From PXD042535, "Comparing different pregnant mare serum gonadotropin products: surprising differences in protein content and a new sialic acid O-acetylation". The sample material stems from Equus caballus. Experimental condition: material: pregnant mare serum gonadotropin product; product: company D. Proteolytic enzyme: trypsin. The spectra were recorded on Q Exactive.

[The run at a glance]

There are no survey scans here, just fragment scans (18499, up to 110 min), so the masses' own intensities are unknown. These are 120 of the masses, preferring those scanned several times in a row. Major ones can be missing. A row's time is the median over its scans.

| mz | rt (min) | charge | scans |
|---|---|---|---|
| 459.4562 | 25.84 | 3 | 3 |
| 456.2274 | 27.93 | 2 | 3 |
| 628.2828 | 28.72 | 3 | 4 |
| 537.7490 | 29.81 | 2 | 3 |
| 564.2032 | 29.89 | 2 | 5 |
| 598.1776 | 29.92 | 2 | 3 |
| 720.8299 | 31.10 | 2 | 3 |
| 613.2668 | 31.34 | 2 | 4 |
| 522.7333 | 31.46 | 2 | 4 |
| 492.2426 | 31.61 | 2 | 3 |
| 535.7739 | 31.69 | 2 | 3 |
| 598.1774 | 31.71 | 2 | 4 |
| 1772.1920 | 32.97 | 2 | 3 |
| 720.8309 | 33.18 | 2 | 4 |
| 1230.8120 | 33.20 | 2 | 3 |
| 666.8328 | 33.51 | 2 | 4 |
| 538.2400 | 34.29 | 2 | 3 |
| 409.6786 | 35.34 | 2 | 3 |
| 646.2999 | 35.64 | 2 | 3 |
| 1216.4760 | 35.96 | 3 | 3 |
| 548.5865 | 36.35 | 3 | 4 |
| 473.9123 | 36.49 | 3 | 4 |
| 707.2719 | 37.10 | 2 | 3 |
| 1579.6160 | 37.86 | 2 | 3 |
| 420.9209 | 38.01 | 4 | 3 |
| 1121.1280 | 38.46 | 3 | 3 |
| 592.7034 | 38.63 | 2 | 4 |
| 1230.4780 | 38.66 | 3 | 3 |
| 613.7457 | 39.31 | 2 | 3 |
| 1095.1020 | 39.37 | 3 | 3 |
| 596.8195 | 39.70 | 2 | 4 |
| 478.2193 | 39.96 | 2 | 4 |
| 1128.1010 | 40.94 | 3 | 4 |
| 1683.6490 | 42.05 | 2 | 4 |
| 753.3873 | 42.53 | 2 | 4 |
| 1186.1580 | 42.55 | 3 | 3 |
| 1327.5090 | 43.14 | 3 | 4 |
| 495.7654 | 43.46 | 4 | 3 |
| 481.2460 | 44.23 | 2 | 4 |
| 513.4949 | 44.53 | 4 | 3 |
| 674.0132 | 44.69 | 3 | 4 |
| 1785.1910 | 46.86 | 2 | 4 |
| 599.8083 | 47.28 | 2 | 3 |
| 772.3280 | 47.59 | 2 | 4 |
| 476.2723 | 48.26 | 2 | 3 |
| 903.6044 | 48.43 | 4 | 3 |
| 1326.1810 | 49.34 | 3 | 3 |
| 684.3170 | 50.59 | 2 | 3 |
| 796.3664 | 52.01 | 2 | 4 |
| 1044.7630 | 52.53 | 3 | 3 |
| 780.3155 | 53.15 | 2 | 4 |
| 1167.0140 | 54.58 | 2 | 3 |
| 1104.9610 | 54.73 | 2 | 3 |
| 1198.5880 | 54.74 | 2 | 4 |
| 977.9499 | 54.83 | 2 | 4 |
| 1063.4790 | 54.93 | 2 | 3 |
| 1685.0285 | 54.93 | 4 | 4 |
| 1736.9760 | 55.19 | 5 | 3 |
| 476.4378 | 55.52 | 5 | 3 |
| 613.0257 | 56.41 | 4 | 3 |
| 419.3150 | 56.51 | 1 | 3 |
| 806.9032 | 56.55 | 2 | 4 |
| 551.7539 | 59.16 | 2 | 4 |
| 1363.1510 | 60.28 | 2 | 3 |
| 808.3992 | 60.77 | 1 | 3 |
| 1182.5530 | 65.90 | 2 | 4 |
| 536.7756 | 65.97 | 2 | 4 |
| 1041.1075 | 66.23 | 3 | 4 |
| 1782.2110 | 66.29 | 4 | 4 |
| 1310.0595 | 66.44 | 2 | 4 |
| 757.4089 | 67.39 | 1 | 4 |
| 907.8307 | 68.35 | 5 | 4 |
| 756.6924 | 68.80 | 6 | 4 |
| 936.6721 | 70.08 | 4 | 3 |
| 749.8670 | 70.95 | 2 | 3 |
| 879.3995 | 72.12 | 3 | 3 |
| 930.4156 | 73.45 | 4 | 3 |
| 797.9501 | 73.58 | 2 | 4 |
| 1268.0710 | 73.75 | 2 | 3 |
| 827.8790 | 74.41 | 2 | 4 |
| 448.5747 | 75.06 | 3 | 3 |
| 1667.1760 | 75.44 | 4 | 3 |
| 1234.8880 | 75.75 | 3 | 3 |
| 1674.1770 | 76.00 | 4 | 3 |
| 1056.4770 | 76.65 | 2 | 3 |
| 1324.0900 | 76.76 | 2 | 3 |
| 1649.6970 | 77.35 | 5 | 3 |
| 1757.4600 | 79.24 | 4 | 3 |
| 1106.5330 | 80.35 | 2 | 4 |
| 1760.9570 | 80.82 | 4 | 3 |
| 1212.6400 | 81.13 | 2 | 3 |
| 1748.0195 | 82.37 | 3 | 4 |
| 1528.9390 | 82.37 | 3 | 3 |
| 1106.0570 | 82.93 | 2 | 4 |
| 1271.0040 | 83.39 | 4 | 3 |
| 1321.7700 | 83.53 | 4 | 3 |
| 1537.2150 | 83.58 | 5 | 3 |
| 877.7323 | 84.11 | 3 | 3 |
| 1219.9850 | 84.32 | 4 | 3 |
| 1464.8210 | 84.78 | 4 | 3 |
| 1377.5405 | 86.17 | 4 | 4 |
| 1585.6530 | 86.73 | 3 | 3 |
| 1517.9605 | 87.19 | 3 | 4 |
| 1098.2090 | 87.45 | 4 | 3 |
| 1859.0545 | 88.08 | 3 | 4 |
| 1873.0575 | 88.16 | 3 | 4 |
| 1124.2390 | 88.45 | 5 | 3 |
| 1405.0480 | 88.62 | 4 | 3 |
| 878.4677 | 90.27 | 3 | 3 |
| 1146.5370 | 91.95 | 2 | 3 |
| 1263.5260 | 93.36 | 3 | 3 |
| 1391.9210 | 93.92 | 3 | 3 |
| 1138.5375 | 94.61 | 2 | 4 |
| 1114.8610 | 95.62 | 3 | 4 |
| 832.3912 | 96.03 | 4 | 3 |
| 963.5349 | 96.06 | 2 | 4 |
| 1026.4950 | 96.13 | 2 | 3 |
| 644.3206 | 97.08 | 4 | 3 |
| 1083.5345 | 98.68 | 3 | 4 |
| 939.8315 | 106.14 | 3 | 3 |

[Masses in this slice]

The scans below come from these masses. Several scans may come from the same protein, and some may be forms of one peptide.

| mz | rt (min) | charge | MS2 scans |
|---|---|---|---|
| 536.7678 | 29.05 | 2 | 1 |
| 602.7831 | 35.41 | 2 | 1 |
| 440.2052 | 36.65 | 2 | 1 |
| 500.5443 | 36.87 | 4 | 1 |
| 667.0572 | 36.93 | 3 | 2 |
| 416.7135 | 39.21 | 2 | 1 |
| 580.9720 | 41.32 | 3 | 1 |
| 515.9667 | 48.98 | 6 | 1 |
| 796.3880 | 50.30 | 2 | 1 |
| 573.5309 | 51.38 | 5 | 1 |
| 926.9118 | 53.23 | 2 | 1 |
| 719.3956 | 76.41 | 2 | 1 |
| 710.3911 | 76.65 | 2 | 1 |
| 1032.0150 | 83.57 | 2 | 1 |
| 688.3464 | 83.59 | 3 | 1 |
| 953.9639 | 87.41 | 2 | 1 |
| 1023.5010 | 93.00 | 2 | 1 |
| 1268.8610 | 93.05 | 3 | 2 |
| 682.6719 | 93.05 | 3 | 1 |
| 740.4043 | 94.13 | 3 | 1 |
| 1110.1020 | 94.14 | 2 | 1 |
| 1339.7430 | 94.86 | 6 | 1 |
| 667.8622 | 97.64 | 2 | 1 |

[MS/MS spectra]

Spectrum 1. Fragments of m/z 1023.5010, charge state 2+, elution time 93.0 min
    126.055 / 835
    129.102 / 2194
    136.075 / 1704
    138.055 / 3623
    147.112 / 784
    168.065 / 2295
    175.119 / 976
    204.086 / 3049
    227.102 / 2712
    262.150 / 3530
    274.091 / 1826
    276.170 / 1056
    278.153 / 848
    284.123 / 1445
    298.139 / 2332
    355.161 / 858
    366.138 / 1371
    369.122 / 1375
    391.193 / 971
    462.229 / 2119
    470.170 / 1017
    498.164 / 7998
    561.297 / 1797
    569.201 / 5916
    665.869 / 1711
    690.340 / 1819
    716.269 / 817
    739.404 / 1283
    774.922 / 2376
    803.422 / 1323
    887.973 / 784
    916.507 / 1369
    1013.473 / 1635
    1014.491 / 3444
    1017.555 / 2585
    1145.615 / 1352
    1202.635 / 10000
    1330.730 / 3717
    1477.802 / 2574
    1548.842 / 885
Proposed sequence: C(pyrocam)AGPEAFKGQTLLEVAESR
Probability correct: 70%
Source protein: Leucine rich alpha-2-glycoprotein 1 (LRG1, A0A9L0T558), if the peptide is right
Ions assigned: 175.119: y1, 227.102: int PE, 262.150: y2, 276.170: int FK, 284.123: int GPE, 298.139: int PEA, 355.161: int AGPE, 369.122: b4, 391.193: y3, 462.229: y4, 470.170: a5, 498.164: b5, 561.297: y5, 569.201: b6, 665.869: y12++, 690.340: y6, 716.269: b7, 739.404: y13++, 774.922: y14++, 803.422: y7, 887.973: y16++, 916.507: y8, 1014.491: p-H2O++, 1017.555: y9, 1145.615: y10, 1202.635: y11, 1330.730: y12, 1477.802: y13, 1548.842: y14

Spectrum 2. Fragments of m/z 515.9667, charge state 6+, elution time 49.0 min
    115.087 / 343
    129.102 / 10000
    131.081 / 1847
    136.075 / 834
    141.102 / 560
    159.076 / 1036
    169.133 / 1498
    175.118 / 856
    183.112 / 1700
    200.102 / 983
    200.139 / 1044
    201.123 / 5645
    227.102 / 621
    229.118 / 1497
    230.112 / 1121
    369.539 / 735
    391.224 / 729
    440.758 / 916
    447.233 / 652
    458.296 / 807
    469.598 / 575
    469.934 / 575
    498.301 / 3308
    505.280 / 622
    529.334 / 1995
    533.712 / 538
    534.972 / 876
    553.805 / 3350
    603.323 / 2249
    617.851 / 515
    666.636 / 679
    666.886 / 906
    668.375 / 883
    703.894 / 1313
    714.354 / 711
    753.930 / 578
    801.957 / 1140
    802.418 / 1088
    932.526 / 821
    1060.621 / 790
Proposed sequence: SAAAKPAAARPPTVAKPVATKPEVPRPQGAR
Probability correct: 90%
Source protein: Collagen alpha-3(VI) chain (COL6A3, A0A5F5PTP6)
Ions assigned: 131.081: a2, 159.076: b2, 175.118: y1, 230.112: b3, 369.539: y10+++, 391.224: y7++, 440.758: y8++, 469.598: y13+++, 469.934: y13+++ M+1, 505.280: y9++, 534.972: y15+++, 553.805: y10++, 617.851: y11++, 668.375: b8, 703.894: y13++, 801.957: y15++

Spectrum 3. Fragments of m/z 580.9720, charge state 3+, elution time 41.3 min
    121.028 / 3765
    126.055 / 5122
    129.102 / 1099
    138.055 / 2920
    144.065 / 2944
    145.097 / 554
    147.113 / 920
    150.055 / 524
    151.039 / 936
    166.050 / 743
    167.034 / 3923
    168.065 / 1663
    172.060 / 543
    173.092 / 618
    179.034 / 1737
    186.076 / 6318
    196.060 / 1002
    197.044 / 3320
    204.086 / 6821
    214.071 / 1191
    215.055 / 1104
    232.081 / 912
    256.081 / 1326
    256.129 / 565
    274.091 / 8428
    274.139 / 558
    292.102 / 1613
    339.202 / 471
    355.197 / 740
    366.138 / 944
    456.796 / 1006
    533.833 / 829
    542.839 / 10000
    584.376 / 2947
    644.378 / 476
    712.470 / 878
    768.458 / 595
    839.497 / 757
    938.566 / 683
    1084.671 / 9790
Proposed sequence: TATVKPAVAVK with O-linked sugar of composition HexNAc1Hex1NeuAc1 (+656.228 Da) (unlocalised)
Probability correct: 90%
Source protein: Collagen alpha-3(VI) chain (COL6A3, A0A5F5PTP6)
Ions assigned: 129.102: y1-H2O, 138.055: ox HexNAc fragment, 144.065: ox HexNAc fragment, 145.097: a2, 147.113: y1, 168.065: ox HexNAc-2H2O, 173.092: b2, 186.076: ox HexNAc-H2O, 204.086: ox HexNAc, 256.129: b3-H2O, 274.091: ox NeuAc-H2O, 274.139: b3, 292.102: ox NeuAc, 339.202: int PAVA, 355.197: b4-H2O, 366.138: ox HexHexNAc, 456.796: y9++, 542.839: Y0++, 584.376: y6, 644.378: Y1++, 712.470: y7, 768.458: b8, 839.497: b9, 938.566: b10, 1084.671: Y0

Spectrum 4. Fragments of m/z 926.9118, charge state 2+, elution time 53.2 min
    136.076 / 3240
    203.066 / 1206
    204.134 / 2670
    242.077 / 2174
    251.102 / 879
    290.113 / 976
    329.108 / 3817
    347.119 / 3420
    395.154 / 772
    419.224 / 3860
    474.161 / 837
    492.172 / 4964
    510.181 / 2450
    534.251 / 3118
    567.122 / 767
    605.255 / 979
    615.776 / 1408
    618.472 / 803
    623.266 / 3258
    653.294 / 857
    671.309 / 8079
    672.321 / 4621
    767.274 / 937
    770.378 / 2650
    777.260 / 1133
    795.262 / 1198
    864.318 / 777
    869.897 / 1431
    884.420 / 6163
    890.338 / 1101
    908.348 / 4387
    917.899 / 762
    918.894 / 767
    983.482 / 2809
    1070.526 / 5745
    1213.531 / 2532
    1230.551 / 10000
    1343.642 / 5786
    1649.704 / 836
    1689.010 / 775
Proposed sequence: DSGSYLC(cam)SVNVHDSQGK
Probability correct: 99%
Source protein: Endothelial cell adhesion molecule (ESAM, F6Z8T7)
Ions assigned: 136.076: immonium Y, 203.066: b2, 204.134: y2, 242.077: b3-H2O, 251.102: int SY, 329.108: b4-H2O, 347.119: b4, 395.154: int SGSY, 419.224: y4, 492.172: b5-H2O, 510.181: b5, 534.251: y5, 605.255: b6-H2O, 615.776: y11++, 623.266: b6, 653.294: y6-H2O, 671.309: y6, 672.321: y12++, 770.378: y7, 884.420: y8, 917.899: p-H2O++, 983.482: y9, 1070.526: y10, 1213.531: y11-NH3, 1230.551: y11, 1343.642: y12

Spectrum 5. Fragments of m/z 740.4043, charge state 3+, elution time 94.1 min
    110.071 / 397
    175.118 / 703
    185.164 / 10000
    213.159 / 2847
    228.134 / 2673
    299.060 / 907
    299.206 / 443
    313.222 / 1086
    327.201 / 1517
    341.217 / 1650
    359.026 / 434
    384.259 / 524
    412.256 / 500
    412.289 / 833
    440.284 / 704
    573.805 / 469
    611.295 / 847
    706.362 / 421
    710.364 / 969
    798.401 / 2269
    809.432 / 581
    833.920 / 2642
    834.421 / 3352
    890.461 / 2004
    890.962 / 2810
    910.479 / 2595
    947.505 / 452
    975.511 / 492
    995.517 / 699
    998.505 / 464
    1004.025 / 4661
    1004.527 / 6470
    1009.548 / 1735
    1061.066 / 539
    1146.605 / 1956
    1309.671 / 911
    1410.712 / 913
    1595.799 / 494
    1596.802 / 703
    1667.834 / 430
Proposed sequence: VIGGLLAGQTYHVTVVC(cam)YLR
Probability correct: 99%
Source protein: Collagen alpha-3(VI) chain (COL6A3, A0A5F5PTP6)
Ions assigned: 110.071: immonium H, 175.118: y1, 185.164: a2, 213.159: b2, 228.134: int IGG, 299.206: a4, 327.201: b4, 341.217: int IGGL, 412.289: a5, 440.284: b5, 573.805: y9++, 611.295: y4, 710.364: y5, 798.401: y13++, 809.432: y6, 833.920: y14++, 834.421: y14++ M+1, 890.461: y15++, 890.962: y15++ M+1, 910.479: y7, 975.511: y17++, 995.517: y18-NH3++, 1004.025: y18++, 1004.527: y18++ M+1, 1009.548: y8, 1146.605: y9, 1309.671: y10, 1410.712: y11, 1595.799: y13, 1596.802: y13 M+1

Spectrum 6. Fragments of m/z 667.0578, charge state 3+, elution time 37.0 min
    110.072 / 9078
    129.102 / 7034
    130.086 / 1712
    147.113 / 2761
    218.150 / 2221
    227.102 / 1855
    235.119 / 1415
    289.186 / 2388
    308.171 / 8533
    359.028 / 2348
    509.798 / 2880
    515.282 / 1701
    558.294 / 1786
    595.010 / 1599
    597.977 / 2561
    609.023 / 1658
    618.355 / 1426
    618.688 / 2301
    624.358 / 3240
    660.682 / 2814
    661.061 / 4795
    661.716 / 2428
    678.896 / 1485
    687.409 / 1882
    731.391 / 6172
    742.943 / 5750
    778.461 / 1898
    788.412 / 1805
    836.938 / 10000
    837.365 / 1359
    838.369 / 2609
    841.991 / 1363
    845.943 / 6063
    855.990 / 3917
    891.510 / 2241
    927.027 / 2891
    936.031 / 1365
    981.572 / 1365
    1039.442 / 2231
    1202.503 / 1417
Proposed sequence: QAPARPAVARPVAAKPEAAK
Probability correct: 90%
Source protein: Collagen alpha-3(VI) chain (COL6A3, A0A5F5PTP6)
Ions assigned: 129.102: y1-H2O, 130.086: y1-NH3, 147.113: y1, 218.150: y2, 289.186: y3, 509.798: b10++, 515.282: y5, 678.896: b14++, 742.943: b15++, 855.990: b17++, 891.510: b18++, 927.027: b19++, 981.572: y10

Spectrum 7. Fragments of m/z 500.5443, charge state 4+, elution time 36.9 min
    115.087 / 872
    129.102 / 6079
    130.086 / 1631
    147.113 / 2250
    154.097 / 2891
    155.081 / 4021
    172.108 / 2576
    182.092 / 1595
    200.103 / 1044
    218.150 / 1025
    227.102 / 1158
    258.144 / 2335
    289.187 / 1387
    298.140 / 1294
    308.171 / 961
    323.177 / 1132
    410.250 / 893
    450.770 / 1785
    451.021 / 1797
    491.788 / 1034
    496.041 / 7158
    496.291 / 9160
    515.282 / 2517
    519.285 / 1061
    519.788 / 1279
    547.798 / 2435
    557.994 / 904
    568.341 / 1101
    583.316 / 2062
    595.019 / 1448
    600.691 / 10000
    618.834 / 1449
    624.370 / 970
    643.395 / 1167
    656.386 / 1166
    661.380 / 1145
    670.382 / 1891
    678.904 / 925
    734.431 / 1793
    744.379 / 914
The same neutral mass as scan 6, in a different charge state and at about the same time. Shared peaks include scan 6's y1, y2, y3 and y5.
Proposed sequence: QAPARPAVARPVAAKPEAAK
Probability correct: 90%
Source protein: Collagen alpha-3(VI) chain (COL6A3, A0A5F5PTP6)
Ions assigned: 129.102: y1-H2O, 130.086: y1-NH3, 147.113: y1, 172.108: a2, 182.092: b2-H2O, 200.103: b2, 218.150: y2, 227.102: int PE, 258.144: y5++, 289.187: y3, 298.140: int PEA, 450.770: y18++++, 451.021: y18++++ M+1, 496.041: p-H2O++++, 496.291: p-NH3++++, 515.282: y5, 568.341: y17+++, 600.691: y18+++, 624.370: y19+++, 670.382: b14-NH3++, 734.431: b15-NH3++

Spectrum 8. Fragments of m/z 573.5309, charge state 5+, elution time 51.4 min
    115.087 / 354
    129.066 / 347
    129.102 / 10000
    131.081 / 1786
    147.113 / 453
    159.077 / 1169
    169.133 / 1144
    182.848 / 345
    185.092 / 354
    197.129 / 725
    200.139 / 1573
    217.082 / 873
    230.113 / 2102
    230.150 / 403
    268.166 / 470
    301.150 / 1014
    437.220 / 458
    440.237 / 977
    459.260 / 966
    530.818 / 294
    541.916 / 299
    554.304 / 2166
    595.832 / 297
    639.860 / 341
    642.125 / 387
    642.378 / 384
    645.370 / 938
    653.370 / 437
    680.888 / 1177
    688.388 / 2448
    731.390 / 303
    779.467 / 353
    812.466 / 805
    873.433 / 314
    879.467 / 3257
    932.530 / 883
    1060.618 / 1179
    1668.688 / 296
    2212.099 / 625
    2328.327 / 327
Against scan 2, the neutral mass is about 227.14 Da lighter. Shared peaks include that scan's b2 and b3. Shifted by that mass, divided by the ion's charge: scan 2's y10++ to 440.237 (y8++ here), y15++ to 688.388 (y13++ here), y15+++ to 459.260 (y13+++ here).
Proposed sequence: SAAAKPAAARPPTVAKPVATKPEVPRPQG
Probability correct: 90%
Source protein: Collagen alpha-3(VI) chain (COL6A3, A0A5F5PTP6)
Ions assigned: 131.081: a2, 159.077: b2, 169.133: int PV-CO, 197.129: int PV, 200.139: int AK, 230.113: b3, 230.150: int TK, 268.166: int PVA, 301.150: b4, 440.237: y8++, 459.260: y13+++, 541.916: y27^5, 554.304: y5, 595.832: b13++, 639.860: y12++, 645.370: b14++, 653.370: y6, 680.888: b15++, 688.388: y13++, 812.466: y24+++, 879.467: y8

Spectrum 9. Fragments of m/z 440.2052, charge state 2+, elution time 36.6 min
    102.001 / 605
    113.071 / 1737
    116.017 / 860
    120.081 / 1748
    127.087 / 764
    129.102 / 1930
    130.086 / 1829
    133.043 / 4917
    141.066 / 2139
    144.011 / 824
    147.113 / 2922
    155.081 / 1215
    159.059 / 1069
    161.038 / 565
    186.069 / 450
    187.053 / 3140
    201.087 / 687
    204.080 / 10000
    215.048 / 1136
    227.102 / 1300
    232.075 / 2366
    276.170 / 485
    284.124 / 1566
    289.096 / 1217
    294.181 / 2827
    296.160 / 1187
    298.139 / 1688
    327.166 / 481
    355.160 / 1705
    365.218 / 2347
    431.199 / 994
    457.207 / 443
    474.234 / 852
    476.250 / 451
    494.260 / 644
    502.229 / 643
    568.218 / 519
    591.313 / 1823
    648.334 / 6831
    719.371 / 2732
Proposed sequence: C(cam)AGPEAFK
Probability correct: 99%
Source protein: Leucine rich alpha-2-glycoprotein 1 (LRG1, A0A9L0T558)
Ions assigned: 120.081: immonium F, 127.087: int GP-CO, 129.102: y1-H2O, 130.086: y1-NH3, 133.043: a1, 147.113: y1, 155.081: int GP, 201.087: int EA, 204.080: a2, 227.102: int PE, 232.075: b2, 276.170: y2-H2O, 284.124: int GPE, 289.096: b3, 294.181: y2, 296.160: y5++, 298.139: int PEA, 355.160: int AGPE, 365.218: y3, 431.199: p-H2O++, 476.250: y4-H2O, 494.260: y4, 568.218: b6-H2O, 591.313: y5, 648.334: y6, 719.371: y7

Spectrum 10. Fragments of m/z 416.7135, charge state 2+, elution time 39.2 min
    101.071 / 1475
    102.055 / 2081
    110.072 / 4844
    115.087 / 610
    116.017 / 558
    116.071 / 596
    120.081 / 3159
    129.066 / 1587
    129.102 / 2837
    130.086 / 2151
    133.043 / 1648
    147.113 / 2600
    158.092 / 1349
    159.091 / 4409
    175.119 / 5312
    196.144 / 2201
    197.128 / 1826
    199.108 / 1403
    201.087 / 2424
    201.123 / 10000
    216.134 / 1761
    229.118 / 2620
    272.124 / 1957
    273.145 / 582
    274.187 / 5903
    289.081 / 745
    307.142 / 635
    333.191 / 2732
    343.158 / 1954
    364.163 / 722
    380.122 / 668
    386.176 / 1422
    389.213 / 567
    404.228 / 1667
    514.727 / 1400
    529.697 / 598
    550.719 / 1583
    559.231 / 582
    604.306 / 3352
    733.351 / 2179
Proposed sequence: VEAEAWK
Probability correct: 80%
Source protein: Ig-like domain-containing protein (A0A9L0SDG9), if the peptide is right
Ions assigned: 102.055: immonium E, 129.102: y1-H2O, 130.086: y1-NH3, 147.113: y1, 159.091: immonium W, 201.123: a2, 229.118: b2, 272.124: int AEA, 333.191: y2, 404.228: y3, 604.306: y5, 733.351: y6

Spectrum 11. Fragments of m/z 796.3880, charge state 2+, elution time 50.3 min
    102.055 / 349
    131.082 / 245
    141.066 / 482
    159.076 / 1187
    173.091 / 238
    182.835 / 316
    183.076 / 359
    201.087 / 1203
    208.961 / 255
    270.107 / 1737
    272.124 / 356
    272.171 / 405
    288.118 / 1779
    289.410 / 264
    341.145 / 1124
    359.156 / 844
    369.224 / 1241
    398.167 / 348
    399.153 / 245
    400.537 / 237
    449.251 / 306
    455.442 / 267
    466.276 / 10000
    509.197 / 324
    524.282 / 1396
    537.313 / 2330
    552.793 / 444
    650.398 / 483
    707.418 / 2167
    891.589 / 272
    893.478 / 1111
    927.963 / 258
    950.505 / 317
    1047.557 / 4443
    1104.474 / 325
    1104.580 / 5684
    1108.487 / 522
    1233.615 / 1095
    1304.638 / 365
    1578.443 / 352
Proposed sequence: ASEAEGPGGEGLAPPPR
Probability correct: 99%
Source protein: Serine protease HGFAC (HGFAC, A0A3Q2HCG1)
Ions assigned: 102.055: immonium E, 131.082: a2, 141.066: b2-H2O, 159.076: b2, 173.091: int EA-CO, 183.076: int EA-H2O, 201.087: int EA, 270.107: b3-H2O, 272.171: y2, 288.118: b3, 341.145: b4-H2O, 359.156: b4, 369.224: y3, 398.167: int PGGEG, 449.251: y4-NH3, 466.276: y4, 524.282: y11++, 537.313: y5, 552.793: y12++, 650.398: y6, 707.418: y7, 893.478: y9, 950.505: y10, 1047.557: y11, 1104.580: y12, 1108.487: b13-H2O, 1233.615: y13

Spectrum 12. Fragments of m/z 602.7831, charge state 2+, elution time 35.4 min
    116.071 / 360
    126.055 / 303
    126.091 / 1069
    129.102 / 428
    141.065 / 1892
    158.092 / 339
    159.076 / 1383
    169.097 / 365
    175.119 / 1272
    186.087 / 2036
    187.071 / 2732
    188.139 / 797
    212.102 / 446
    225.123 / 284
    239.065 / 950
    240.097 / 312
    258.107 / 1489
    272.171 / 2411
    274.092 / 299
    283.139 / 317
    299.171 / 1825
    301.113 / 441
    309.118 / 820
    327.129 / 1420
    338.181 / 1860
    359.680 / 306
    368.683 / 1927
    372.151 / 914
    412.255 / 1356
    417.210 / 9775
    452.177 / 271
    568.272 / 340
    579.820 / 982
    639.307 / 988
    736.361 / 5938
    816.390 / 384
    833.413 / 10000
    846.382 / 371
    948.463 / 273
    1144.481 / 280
Proposed sequence: ADANPPATEYR
Probability correct: 99%
Source protein: Nectin-1 (NECTIN1, A0A3Q2HEZ0)
Ions assigned: 158.092: y1-NH3, 159.076: a2, 169.097: int PA, 175.119: y1, 186.087: int AN, 187.071: b2, 212.102: int NP, 240.097: b3-H2O, 258.107: b3, 283.139: int ANP, 301.113: int DAN, 338.181: y2, 359.680: y6-H2O++, 368.683: y6++, 372.151: b4, 417.210: y7++, 452.177: b5-NH3, 568.272: y4, 639.307: y5, 736.361: y6, 816.390: y7-NH3, 833.413: y7

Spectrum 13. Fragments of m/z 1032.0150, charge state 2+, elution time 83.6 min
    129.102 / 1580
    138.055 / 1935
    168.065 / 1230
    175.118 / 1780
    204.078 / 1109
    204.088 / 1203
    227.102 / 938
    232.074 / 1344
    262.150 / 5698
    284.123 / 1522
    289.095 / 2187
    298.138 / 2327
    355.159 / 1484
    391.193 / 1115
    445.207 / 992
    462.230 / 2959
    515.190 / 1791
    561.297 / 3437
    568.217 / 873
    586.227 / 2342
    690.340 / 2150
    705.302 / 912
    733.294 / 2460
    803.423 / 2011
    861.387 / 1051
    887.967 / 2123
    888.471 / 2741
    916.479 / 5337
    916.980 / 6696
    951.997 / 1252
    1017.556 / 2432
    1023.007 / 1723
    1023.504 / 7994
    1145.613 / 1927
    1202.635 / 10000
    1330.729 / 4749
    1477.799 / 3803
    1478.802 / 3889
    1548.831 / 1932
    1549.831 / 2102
Against scan 9, this peptide measures about 1183.62 Da heavier. Shared peaks include that scan's b2 and b3. Shifted by that mass, divided by the ion's charge: that scan's y1 to 1330.729 (y12 here), y2 to 1477.799 (y13 here), y3 to 1548.831 (y14 here), y5++ to 887.967 (y16++ here).
Proposed sequence: C(cam)AGPEAFKGQTLLEVAESR
Probability correct: 99%
Source protein: Leucine rich alpha-2-glycoprotein 1 (LRG1, A0A9L0T558)
Ions assigned: 175.118: y1, 204.078: a2, 227.102: int PE, 232.074: b2, 262.150: y2, 284.123: int GPE, 289.095: b3, 298.138: int PEA, 355.159: int AGPE, 391.193: y3, 445.207: y4-NH3, 462.230: y4, 515.190: b5, 561.297: y5, 568.217: b6-H2O, 586.227: b6, 690.340: y6, 705.302: a7, 733.294: b7, 803.423: y7, 861.387: b8, 887.967: y16++, 888.471: y16++ M+1, 916.479: y17++, 916.980: y17++ M+1, 951.997: y18++, 1017.556: y9, 1023.007: p-H2O++, 1023.504: p-NH3++, 1145.613: y10, 1202.635: y11, 1330.729: y12, 1477.799: y13, 1478.802: y13 M+1, 1548.831: y14, 1549.831: y14 M+1

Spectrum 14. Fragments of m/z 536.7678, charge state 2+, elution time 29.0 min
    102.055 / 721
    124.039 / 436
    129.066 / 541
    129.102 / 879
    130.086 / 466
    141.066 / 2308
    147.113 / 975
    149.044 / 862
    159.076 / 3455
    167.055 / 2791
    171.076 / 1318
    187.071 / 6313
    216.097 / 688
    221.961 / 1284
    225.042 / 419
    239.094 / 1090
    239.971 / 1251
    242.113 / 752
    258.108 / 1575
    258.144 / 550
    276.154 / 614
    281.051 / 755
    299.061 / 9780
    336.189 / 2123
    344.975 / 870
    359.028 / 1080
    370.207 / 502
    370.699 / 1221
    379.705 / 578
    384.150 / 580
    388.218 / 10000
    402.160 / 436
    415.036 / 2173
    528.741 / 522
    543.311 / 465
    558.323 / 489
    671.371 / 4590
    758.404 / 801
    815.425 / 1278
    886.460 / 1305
Proposed sequence: EGAGRPSWGR
Probability correct: 25%
Could also be: DAEAPKGQEK - 15%
Source protein: Ribonuclease P/MRP subunit p40 (RPP40, A0A9L0T8Y4), if the peptide is right
Ions assigned, assuming the first: 102.055: a1, 159.076: a2, 187.071: b2, 258.108: b3, 370.699: y6-H2O++, 379.705: y6++, 758.404: y6, 815.425: y7, 886.460: y8

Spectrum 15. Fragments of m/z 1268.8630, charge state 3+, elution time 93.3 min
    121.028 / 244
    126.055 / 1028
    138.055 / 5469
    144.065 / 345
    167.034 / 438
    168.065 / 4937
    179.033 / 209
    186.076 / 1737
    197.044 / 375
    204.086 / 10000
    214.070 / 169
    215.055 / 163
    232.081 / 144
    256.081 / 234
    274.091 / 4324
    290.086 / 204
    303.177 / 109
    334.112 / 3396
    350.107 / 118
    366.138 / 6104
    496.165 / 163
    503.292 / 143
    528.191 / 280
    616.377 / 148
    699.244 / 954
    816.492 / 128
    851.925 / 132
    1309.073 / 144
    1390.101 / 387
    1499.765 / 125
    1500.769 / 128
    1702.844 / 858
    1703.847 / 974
Proposed sequence: unknown

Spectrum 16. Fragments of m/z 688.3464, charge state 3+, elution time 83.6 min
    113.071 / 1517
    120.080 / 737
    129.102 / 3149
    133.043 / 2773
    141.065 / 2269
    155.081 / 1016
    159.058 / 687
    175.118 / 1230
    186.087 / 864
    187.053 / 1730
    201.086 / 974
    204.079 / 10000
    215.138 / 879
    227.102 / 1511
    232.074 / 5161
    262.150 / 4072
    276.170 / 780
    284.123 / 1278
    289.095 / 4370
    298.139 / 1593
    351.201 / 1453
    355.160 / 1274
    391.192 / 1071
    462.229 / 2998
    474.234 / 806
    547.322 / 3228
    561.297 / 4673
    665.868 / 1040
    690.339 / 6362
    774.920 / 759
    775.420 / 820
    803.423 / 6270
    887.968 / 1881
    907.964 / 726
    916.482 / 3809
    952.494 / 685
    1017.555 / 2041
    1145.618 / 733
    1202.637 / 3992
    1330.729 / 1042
The same neutral mass as scan 13, in a different charge state and at about the same time. The peaks in common include that scan's y6, y7, y9, y10, y11, y12, y16++ and y17++.
Proposed sequence: C(cam)AGPEAFKGQTLLEVAESR
Probability correct: 99%
Source protein: Leucine rich alpha-2-glycoprotein 1 (LRG1, A0A9L0T558)
Ions assigned: 120.080: immonium F, 133.043: a1, 155.081: int GP, 175.118: y1, 186.087: int GQ, 201.086: int EA, 204.079: a2, 215.138: int TL, 227.102: int PE, 232.074: b2, 262.150: y2, 276.170: int FK, 284.123: int GPE, 289.095: b3, 298.139: int PEA, 355.160: int AGPE, 391.192: y3, 462.229: y4, 561.297: y5, 665.868: y12++, 690.339: y6, 774.920: y14++, 775.420: y14++ M+1, 803.423: y7, 887.968: y16++, 907.964: y17-NH3++, 916.482: y17++, 1017.555: y9, 1145.618: y10, 1202.637: y11, 1330.729: y12

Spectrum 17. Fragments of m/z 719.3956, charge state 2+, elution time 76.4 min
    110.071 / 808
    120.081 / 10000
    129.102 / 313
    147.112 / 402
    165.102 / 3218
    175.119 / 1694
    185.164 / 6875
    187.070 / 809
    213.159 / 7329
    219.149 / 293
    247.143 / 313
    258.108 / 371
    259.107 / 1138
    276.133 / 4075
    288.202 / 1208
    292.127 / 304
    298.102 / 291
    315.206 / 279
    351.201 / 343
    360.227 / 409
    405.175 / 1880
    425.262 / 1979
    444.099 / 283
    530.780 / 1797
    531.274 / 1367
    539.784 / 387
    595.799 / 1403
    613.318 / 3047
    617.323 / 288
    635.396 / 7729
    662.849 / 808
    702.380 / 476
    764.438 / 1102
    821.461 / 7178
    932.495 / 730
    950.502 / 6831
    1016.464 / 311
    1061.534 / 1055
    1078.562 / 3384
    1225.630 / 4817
Proposed sequence: LVFQEGEPIHLR
Probability correct: 99%
Source protein: Ig-like domain-containing protein (LOC102150150, A0A3Q2H088)
Ions assigned: 110.071: immonium H, 120.081: immonium F, 175.119: y1, 185.164: a2, 187.070: int EG, 213.159: b2, 219.149: int VF-CO, 247.143: int VF, 258.108: int QE, 276.133: int FQ, 288.202: y2, 360.227: b3, 405.175: int FQE, 425.262: y3, 530.780: y9-H2O++, 531.274: y9-NH3++, 539.784: y9++, 613.318: y10++, 617.323: b5, 635.396: y5, 662.849: y11++, 764.438: y6, 821.461: y7, 932.495: y8-H2O, 950.502: y8, 1061.534: y9-NH3, 1078.562: y9, 1225.630: y10

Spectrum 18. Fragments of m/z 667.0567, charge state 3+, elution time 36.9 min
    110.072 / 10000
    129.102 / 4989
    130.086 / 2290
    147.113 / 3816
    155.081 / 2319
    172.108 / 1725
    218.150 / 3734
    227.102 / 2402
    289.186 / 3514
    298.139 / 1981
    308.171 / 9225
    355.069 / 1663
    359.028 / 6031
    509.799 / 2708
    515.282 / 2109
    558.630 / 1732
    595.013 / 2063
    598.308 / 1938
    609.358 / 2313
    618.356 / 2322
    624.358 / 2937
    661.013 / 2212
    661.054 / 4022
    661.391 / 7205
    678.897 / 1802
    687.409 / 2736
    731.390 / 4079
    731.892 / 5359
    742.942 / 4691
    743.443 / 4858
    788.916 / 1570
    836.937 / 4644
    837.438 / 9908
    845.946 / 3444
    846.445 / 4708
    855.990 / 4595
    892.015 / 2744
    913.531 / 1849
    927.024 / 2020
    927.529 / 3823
Same neutral mass as scan 7, at another charge and at about the same time. The peaks in common include scan 7's y1, y2, y3 and y5.
Proposed sequence: QAPARPAVARPVAAKPEAAK
Probability correct: 90%
Source protein: Collagen alpha-3(VI) chain (COL6A3, A0A5F5PTP6)
Ions assigned: 129.102: y1-H2O, 130.086: y1-NH3, 147.113: y1, 172.108: a2, 218.150: y2, 289.186: y3, 298.139: int PEA, 509.799: b10++, 515.282: y5, 661.054: p-H2O+++, 661.391: p-H2O+++ M+1, 678.897: b14++, 742.942: b15++, 743.443: b15++ M+1, 855.990: b17++, 892.015: y18-NH3++, 927.024: b19++, 927.529: y19-NH3++

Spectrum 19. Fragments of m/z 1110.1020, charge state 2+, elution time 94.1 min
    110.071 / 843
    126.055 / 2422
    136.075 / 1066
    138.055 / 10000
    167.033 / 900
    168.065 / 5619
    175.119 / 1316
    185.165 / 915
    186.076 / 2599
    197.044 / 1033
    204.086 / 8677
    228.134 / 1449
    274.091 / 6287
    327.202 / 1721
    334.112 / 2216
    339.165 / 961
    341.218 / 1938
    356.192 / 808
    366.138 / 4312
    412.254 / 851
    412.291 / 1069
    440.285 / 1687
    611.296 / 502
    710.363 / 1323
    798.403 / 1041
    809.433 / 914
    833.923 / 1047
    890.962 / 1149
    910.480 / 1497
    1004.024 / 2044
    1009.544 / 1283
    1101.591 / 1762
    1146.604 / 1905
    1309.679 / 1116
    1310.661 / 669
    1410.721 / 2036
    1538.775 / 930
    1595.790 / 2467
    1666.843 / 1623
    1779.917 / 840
The same neutral mass as scan 5, in a different charge state and at about the same time. Recurring here: scan 5's y8, y9, y10, y11, y13, y13++, y14++ and y18++.
Proposed sequence: VIGGLLAGQTYHVTVVC(cam)YLR
Probability correct: 99%
Source protein: Collagen alpha-3(VI) chain (COL6A3, A0A5F5PTP6)
Ions assigned: 110.071: immonium H, 136.075: immonium Y, 175.119: y1, 185.165: a2, 228.134: int IGG, 327.202: b4, 341.218: int IGGL, 412.291: a5, 440.285: b5, 611.296: y4, 710.363: y5, 798.403: y13++, 809.433: y6, 833.923: y14++, 910.480: y7, 1004.024: y18++, 1009.544: y8, 1101.591: p-NH3++, 1146.604: y9, 1309.679: y10, 1410.721: y11, 1538.775: y12, 1595.790: y13, 1666.843: y14, 1779.917: y15

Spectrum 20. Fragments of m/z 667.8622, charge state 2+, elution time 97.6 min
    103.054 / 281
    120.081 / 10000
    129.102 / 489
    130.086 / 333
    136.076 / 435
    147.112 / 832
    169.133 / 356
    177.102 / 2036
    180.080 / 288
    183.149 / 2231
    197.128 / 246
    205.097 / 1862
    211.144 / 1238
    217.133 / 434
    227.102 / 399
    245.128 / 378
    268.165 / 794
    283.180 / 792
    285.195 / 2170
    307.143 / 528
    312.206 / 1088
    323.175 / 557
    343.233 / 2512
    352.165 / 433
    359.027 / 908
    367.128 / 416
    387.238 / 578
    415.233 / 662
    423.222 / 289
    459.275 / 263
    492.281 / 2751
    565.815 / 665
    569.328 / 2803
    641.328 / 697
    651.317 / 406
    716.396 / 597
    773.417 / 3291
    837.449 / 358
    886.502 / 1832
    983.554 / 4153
Proposed sequence: GFFPLGFPEPVK
Probability correct: 99%
Source protein: Ig-like domain-containing protein (A0A9L0SDG9)
Ions assigned: 120.081: immonium F, 129.102: y1-H2O, 130.086: y1-NH3, 147.112: y1, 169.133: int PV-CO, 177.102: a2, 183.149: int PL-CO, 197.128: int PV, 205.097: b2, 211.144: int PL, 217.133: int FP-CO, 227.102: int PE, 245.128: int FP, 268.165: int PLG, 343.233: y3, 352.165: b3, 415.233: int FPLG, 423.222: int PEPV, 492.281: y9++, 565.815: y10++, 569.328: y5, 641.328: int PLGFPE, 716.396: y6, 773.417: y7, 886.502: y8, 983.554: y9

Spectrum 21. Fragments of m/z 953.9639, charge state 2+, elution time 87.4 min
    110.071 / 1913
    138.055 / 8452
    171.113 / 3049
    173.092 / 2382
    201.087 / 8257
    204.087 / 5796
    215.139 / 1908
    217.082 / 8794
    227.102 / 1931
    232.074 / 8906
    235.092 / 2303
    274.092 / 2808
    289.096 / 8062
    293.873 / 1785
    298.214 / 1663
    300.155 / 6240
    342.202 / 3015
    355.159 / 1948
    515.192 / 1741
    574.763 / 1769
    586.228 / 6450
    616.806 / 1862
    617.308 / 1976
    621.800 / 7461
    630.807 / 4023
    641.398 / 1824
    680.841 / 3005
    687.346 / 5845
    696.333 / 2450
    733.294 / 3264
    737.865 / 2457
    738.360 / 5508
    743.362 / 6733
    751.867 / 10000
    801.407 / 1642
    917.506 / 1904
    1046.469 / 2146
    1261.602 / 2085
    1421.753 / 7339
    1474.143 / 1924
Against scan 13, the neutral mass is about 156.10 Da lighter. The peaks in common include that scan's b2, b3, b5, b6 and b7. Moved by the same mass: scan 13's y3 to 235.092 (y2 here).
Proposed sequence: C(cam)AGPEAFKGQTLLEVAES
Probability correct: 99%
Source protein: Leucine rich alpha-2-glycoprotein 1 (LRG1, A0A9L0T558)
Ions assigned: 171.113: int VA, 173.092: int EA-CO, 201.087: int EA, 215.139: int TL, 217.082: y2-H2O, 227.102: int PE, 232.074: b2, 235.092: y2, 289.096: b3, 300.155: int EVA, 342.202: int LEV, 355.159: int AGPE, 515.192: b5, 586.228: b6, 621.800: b12-H2O++, 630.807: b12++, 687.346: b13++, 733.294: b7, 743.362: b14-NH3++, 751.867: b14++, 801.407: b15++, 1046.469: b10

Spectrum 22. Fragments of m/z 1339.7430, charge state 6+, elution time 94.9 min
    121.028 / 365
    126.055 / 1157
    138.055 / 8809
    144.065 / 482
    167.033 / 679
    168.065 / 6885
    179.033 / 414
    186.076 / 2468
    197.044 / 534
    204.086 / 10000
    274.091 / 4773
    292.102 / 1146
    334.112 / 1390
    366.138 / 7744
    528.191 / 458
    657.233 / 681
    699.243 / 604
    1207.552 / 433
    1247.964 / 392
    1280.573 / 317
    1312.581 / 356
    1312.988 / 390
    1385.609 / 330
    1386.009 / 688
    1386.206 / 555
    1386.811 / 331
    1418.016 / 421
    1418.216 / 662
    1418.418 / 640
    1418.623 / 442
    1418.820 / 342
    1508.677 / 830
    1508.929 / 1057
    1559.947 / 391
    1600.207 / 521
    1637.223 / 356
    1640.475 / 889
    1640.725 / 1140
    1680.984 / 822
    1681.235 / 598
Proposed sequence: unknown

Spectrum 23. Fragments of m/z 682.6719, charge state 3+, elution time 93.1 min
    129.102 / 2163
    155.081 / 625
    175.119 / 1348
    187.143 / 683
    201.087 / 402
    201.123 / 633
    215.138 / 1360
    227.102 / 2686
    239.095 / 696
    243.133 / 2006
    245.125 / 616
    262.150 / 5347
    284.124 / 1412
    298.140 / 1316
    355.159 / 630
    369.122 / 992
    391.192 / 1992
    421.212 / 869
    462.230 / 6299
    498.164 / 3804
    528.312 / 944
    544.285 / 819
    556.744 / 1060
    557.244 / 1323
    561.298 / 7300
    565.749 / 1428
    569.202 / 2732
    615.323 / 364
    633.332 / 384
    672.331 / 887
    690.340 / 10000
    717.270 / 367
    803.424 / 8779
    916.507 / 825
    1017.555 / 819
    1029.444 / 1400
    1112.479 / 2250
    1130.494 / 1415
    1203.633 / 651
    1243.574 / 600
Against scan 13, this peptide measures about 17.02 Da lighter. The peaks in common include scan 13's y1, y2, y3, y4, y5, y6, y7 and y9. Moved by the same mass: that scan's b5 to 498.164, b6 to 569.202.
Proposed sequence: C(pyrocam)AGPEAFKGQTLLEVAESR
Probability correct: 70%
Source protein: Leucine rich alpha-2-glycoprotein 1 (LRG1, A0A9L0T558), if the peptide is right
Ions assigned: 155.081: int GP, 175.119: y1, 187.143: int TL-CO, 201.087: int EA, 215.138: int TL, 227.102: int PE, 243.133: int LE, 245.125: y2-NH3, 262.150: y2, 284.124: int GPE, 298.140: int PEA, 355.159: int AGPE, 369.122: b4, 391.192: y3, 462.230: y4, 498.164: b5, 556.744: b11-H2O++, 557.244: b11-H2O++ M+1, 561.298: y5, 565.749: b11++, 569.202: b6, 672.331: y6-H2O, 690.340: y6, 803.424: y7, 916.507: y8, 1017.555: y9, 1029.444: b10, 1112.479: b11-H2O, 1130.494: b11, 1243.574: b12

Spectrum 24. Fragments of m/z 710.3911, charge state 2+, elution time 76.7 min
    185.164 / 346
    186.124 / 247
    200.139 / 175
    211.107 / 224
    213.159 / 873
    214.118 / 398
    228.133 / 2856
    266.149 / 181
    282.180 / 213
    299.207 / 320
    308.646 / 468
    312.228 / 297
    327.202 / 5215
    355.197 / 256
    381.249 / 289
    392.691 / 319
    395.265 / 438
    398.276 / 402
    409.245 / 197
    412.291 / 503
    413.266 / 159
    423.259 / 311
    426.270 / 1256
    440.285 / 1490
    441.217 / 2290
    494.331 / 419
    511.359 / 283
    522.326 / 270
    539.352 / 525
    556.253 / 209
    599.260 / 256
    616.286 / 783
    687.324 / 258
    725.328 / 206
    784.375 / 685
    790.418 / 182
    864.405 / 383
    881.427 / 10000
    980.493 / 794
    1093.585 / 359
Proposed sequence: LNVLVPPAPPSC(cam)R
Probability correct: 99%
Source protein: Endothelial cell adhesion molecule (ESAM, F6Z8T7)
Ions assigned: 185.164: int VL-CO, 186.124: int NV-CO, 200.139: a2, 211.107: b2-NH3, 213.159: int VL, 214.118: int NV, 228.133: b2, 266.149: int PPA, 299.207: a3, 312.228: int VLV, 327.202: b3, 392.691: y7++, 412.291: a4, 423.259: b4-NH3, 426.270: int NVLV, 440.285: b4, 441.217: y8++, 511.359: a5, 522.326: b5-NH3, 539.352: b5, 599.260: y5-NH3, 616.286: y5, 687.324: y6, 784.375: y7, 864.405: y8-NH3, 881.427: y8, 980.493: y9, 1093.585: y10

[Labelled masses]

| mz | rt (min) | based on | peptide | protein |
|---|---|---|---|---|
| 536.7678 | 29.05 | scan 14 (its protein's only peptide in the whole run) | EGAGRPSWGR (only a guess) | RPP40, if the peptide is right (rests on one peptide) |
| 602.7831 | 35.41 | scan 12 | ADANPPATEYR | NECTIN1 |
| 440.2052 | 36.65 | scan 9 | C(cam)AGPEAFK | LRG1 |
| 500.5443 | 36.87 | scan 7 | QAPARPAVARPVAAKPEAAK | COL6A3 |
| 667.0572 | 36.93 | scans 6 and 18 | QAPARPAVARPVAAKPEAAK | COL6A3 |
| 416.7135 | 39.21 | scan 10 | VEAEAWK (uncertain) | Ig-like domain-containing protein (A0A9L0SDG9), if the peptide is right |
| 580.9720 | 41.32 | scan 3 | TATVKPAVAVK with O-linked sugar of composition HexNAc1Hex1NeuAc1 (+656.228 Da) (unlocalised) | COL6A3 |
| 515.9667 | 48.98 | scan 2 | SAAAKPAAARPPTVAKPVATKPEVPRPQGAR | COL6A3 |
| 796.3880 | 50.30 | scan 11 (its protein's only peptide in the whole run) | ASEAEGPGGEGLAPPPR | HGFAC (rests on one peptide) |
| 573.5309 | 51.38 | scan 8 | SAAAKPAAARPPTVAKPVATKPEVPRPQG | COL6A3 |
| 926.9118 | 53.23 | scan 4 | DSGSYLC(cam)SVNVHDSQGK | ESAM |
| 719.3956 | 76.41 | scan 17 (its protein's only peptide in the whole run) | LVFQEGEPIHLR | Ig-like domain-containing protein (A0A3Q2H088) (rests on one peptide) |
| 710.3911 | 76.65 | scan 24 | LNVLVPPAPPSC(cam)R | ESAM |
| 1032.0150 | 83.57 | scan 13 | C(cam)AGPEAFKGQTLLEVAESR | LRG1 |
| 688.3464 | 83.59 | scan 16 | C(cam)AGPEAFKGQTLLEVAESR | LRG1 |
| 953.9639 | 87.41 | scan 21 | C(cam)AGPEAFKGQTLLEVAES | LRG1 |
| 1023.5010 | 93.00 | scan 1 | C(pyrocam)AGPEAFKGQTLLEVAESR (uncertain) | LRG1, if the peptide is right |
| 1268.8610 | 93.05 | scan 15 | no label | - |
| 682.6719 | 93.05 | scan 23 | C(pyrocam)AGPEAFKGQTLLEVAESR (uncertain) | LRG1, if the peptide is right |
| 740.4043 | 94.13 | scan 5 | VIGGLLAGQTYHVTVVC(cam)YLR | COL6A3 |
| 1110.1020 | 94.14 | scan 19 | VIGGLLAGQTYHVTVVC(cam)YLR | COL6A3 |
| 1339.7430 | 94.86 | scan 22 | no label | - |
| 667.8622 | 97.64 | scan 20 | GFFPLGFPEPVK | Ig-like domain-containing protein (A0A9L0SDG9) |

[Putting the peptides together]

- Scans 2, 3, 5, 6, 7, 8, 18 and 19: 5 peptides of Collagen alpha-3(VI) chain (COL6A3, A0A5F5PTP6). These scans cover residues 3011-3072 and 3140-3159 of its 3273 residues.
- Scans 4 and 24: 2 peptides of Endothelial cell adhesion molecule (ESAM, F6Z8T7). These scans cover residues 123-139 and 150-162 of its 352 residues.
- Scans 9, 13, 16 and 21: 3 peptides of Leucine rich alpha-2-glycoprotein 1 (LRG1, A0A9L0T558). These scans cover residues 424-442 of its 442 residues. Scans 1 and 23 may belong here too.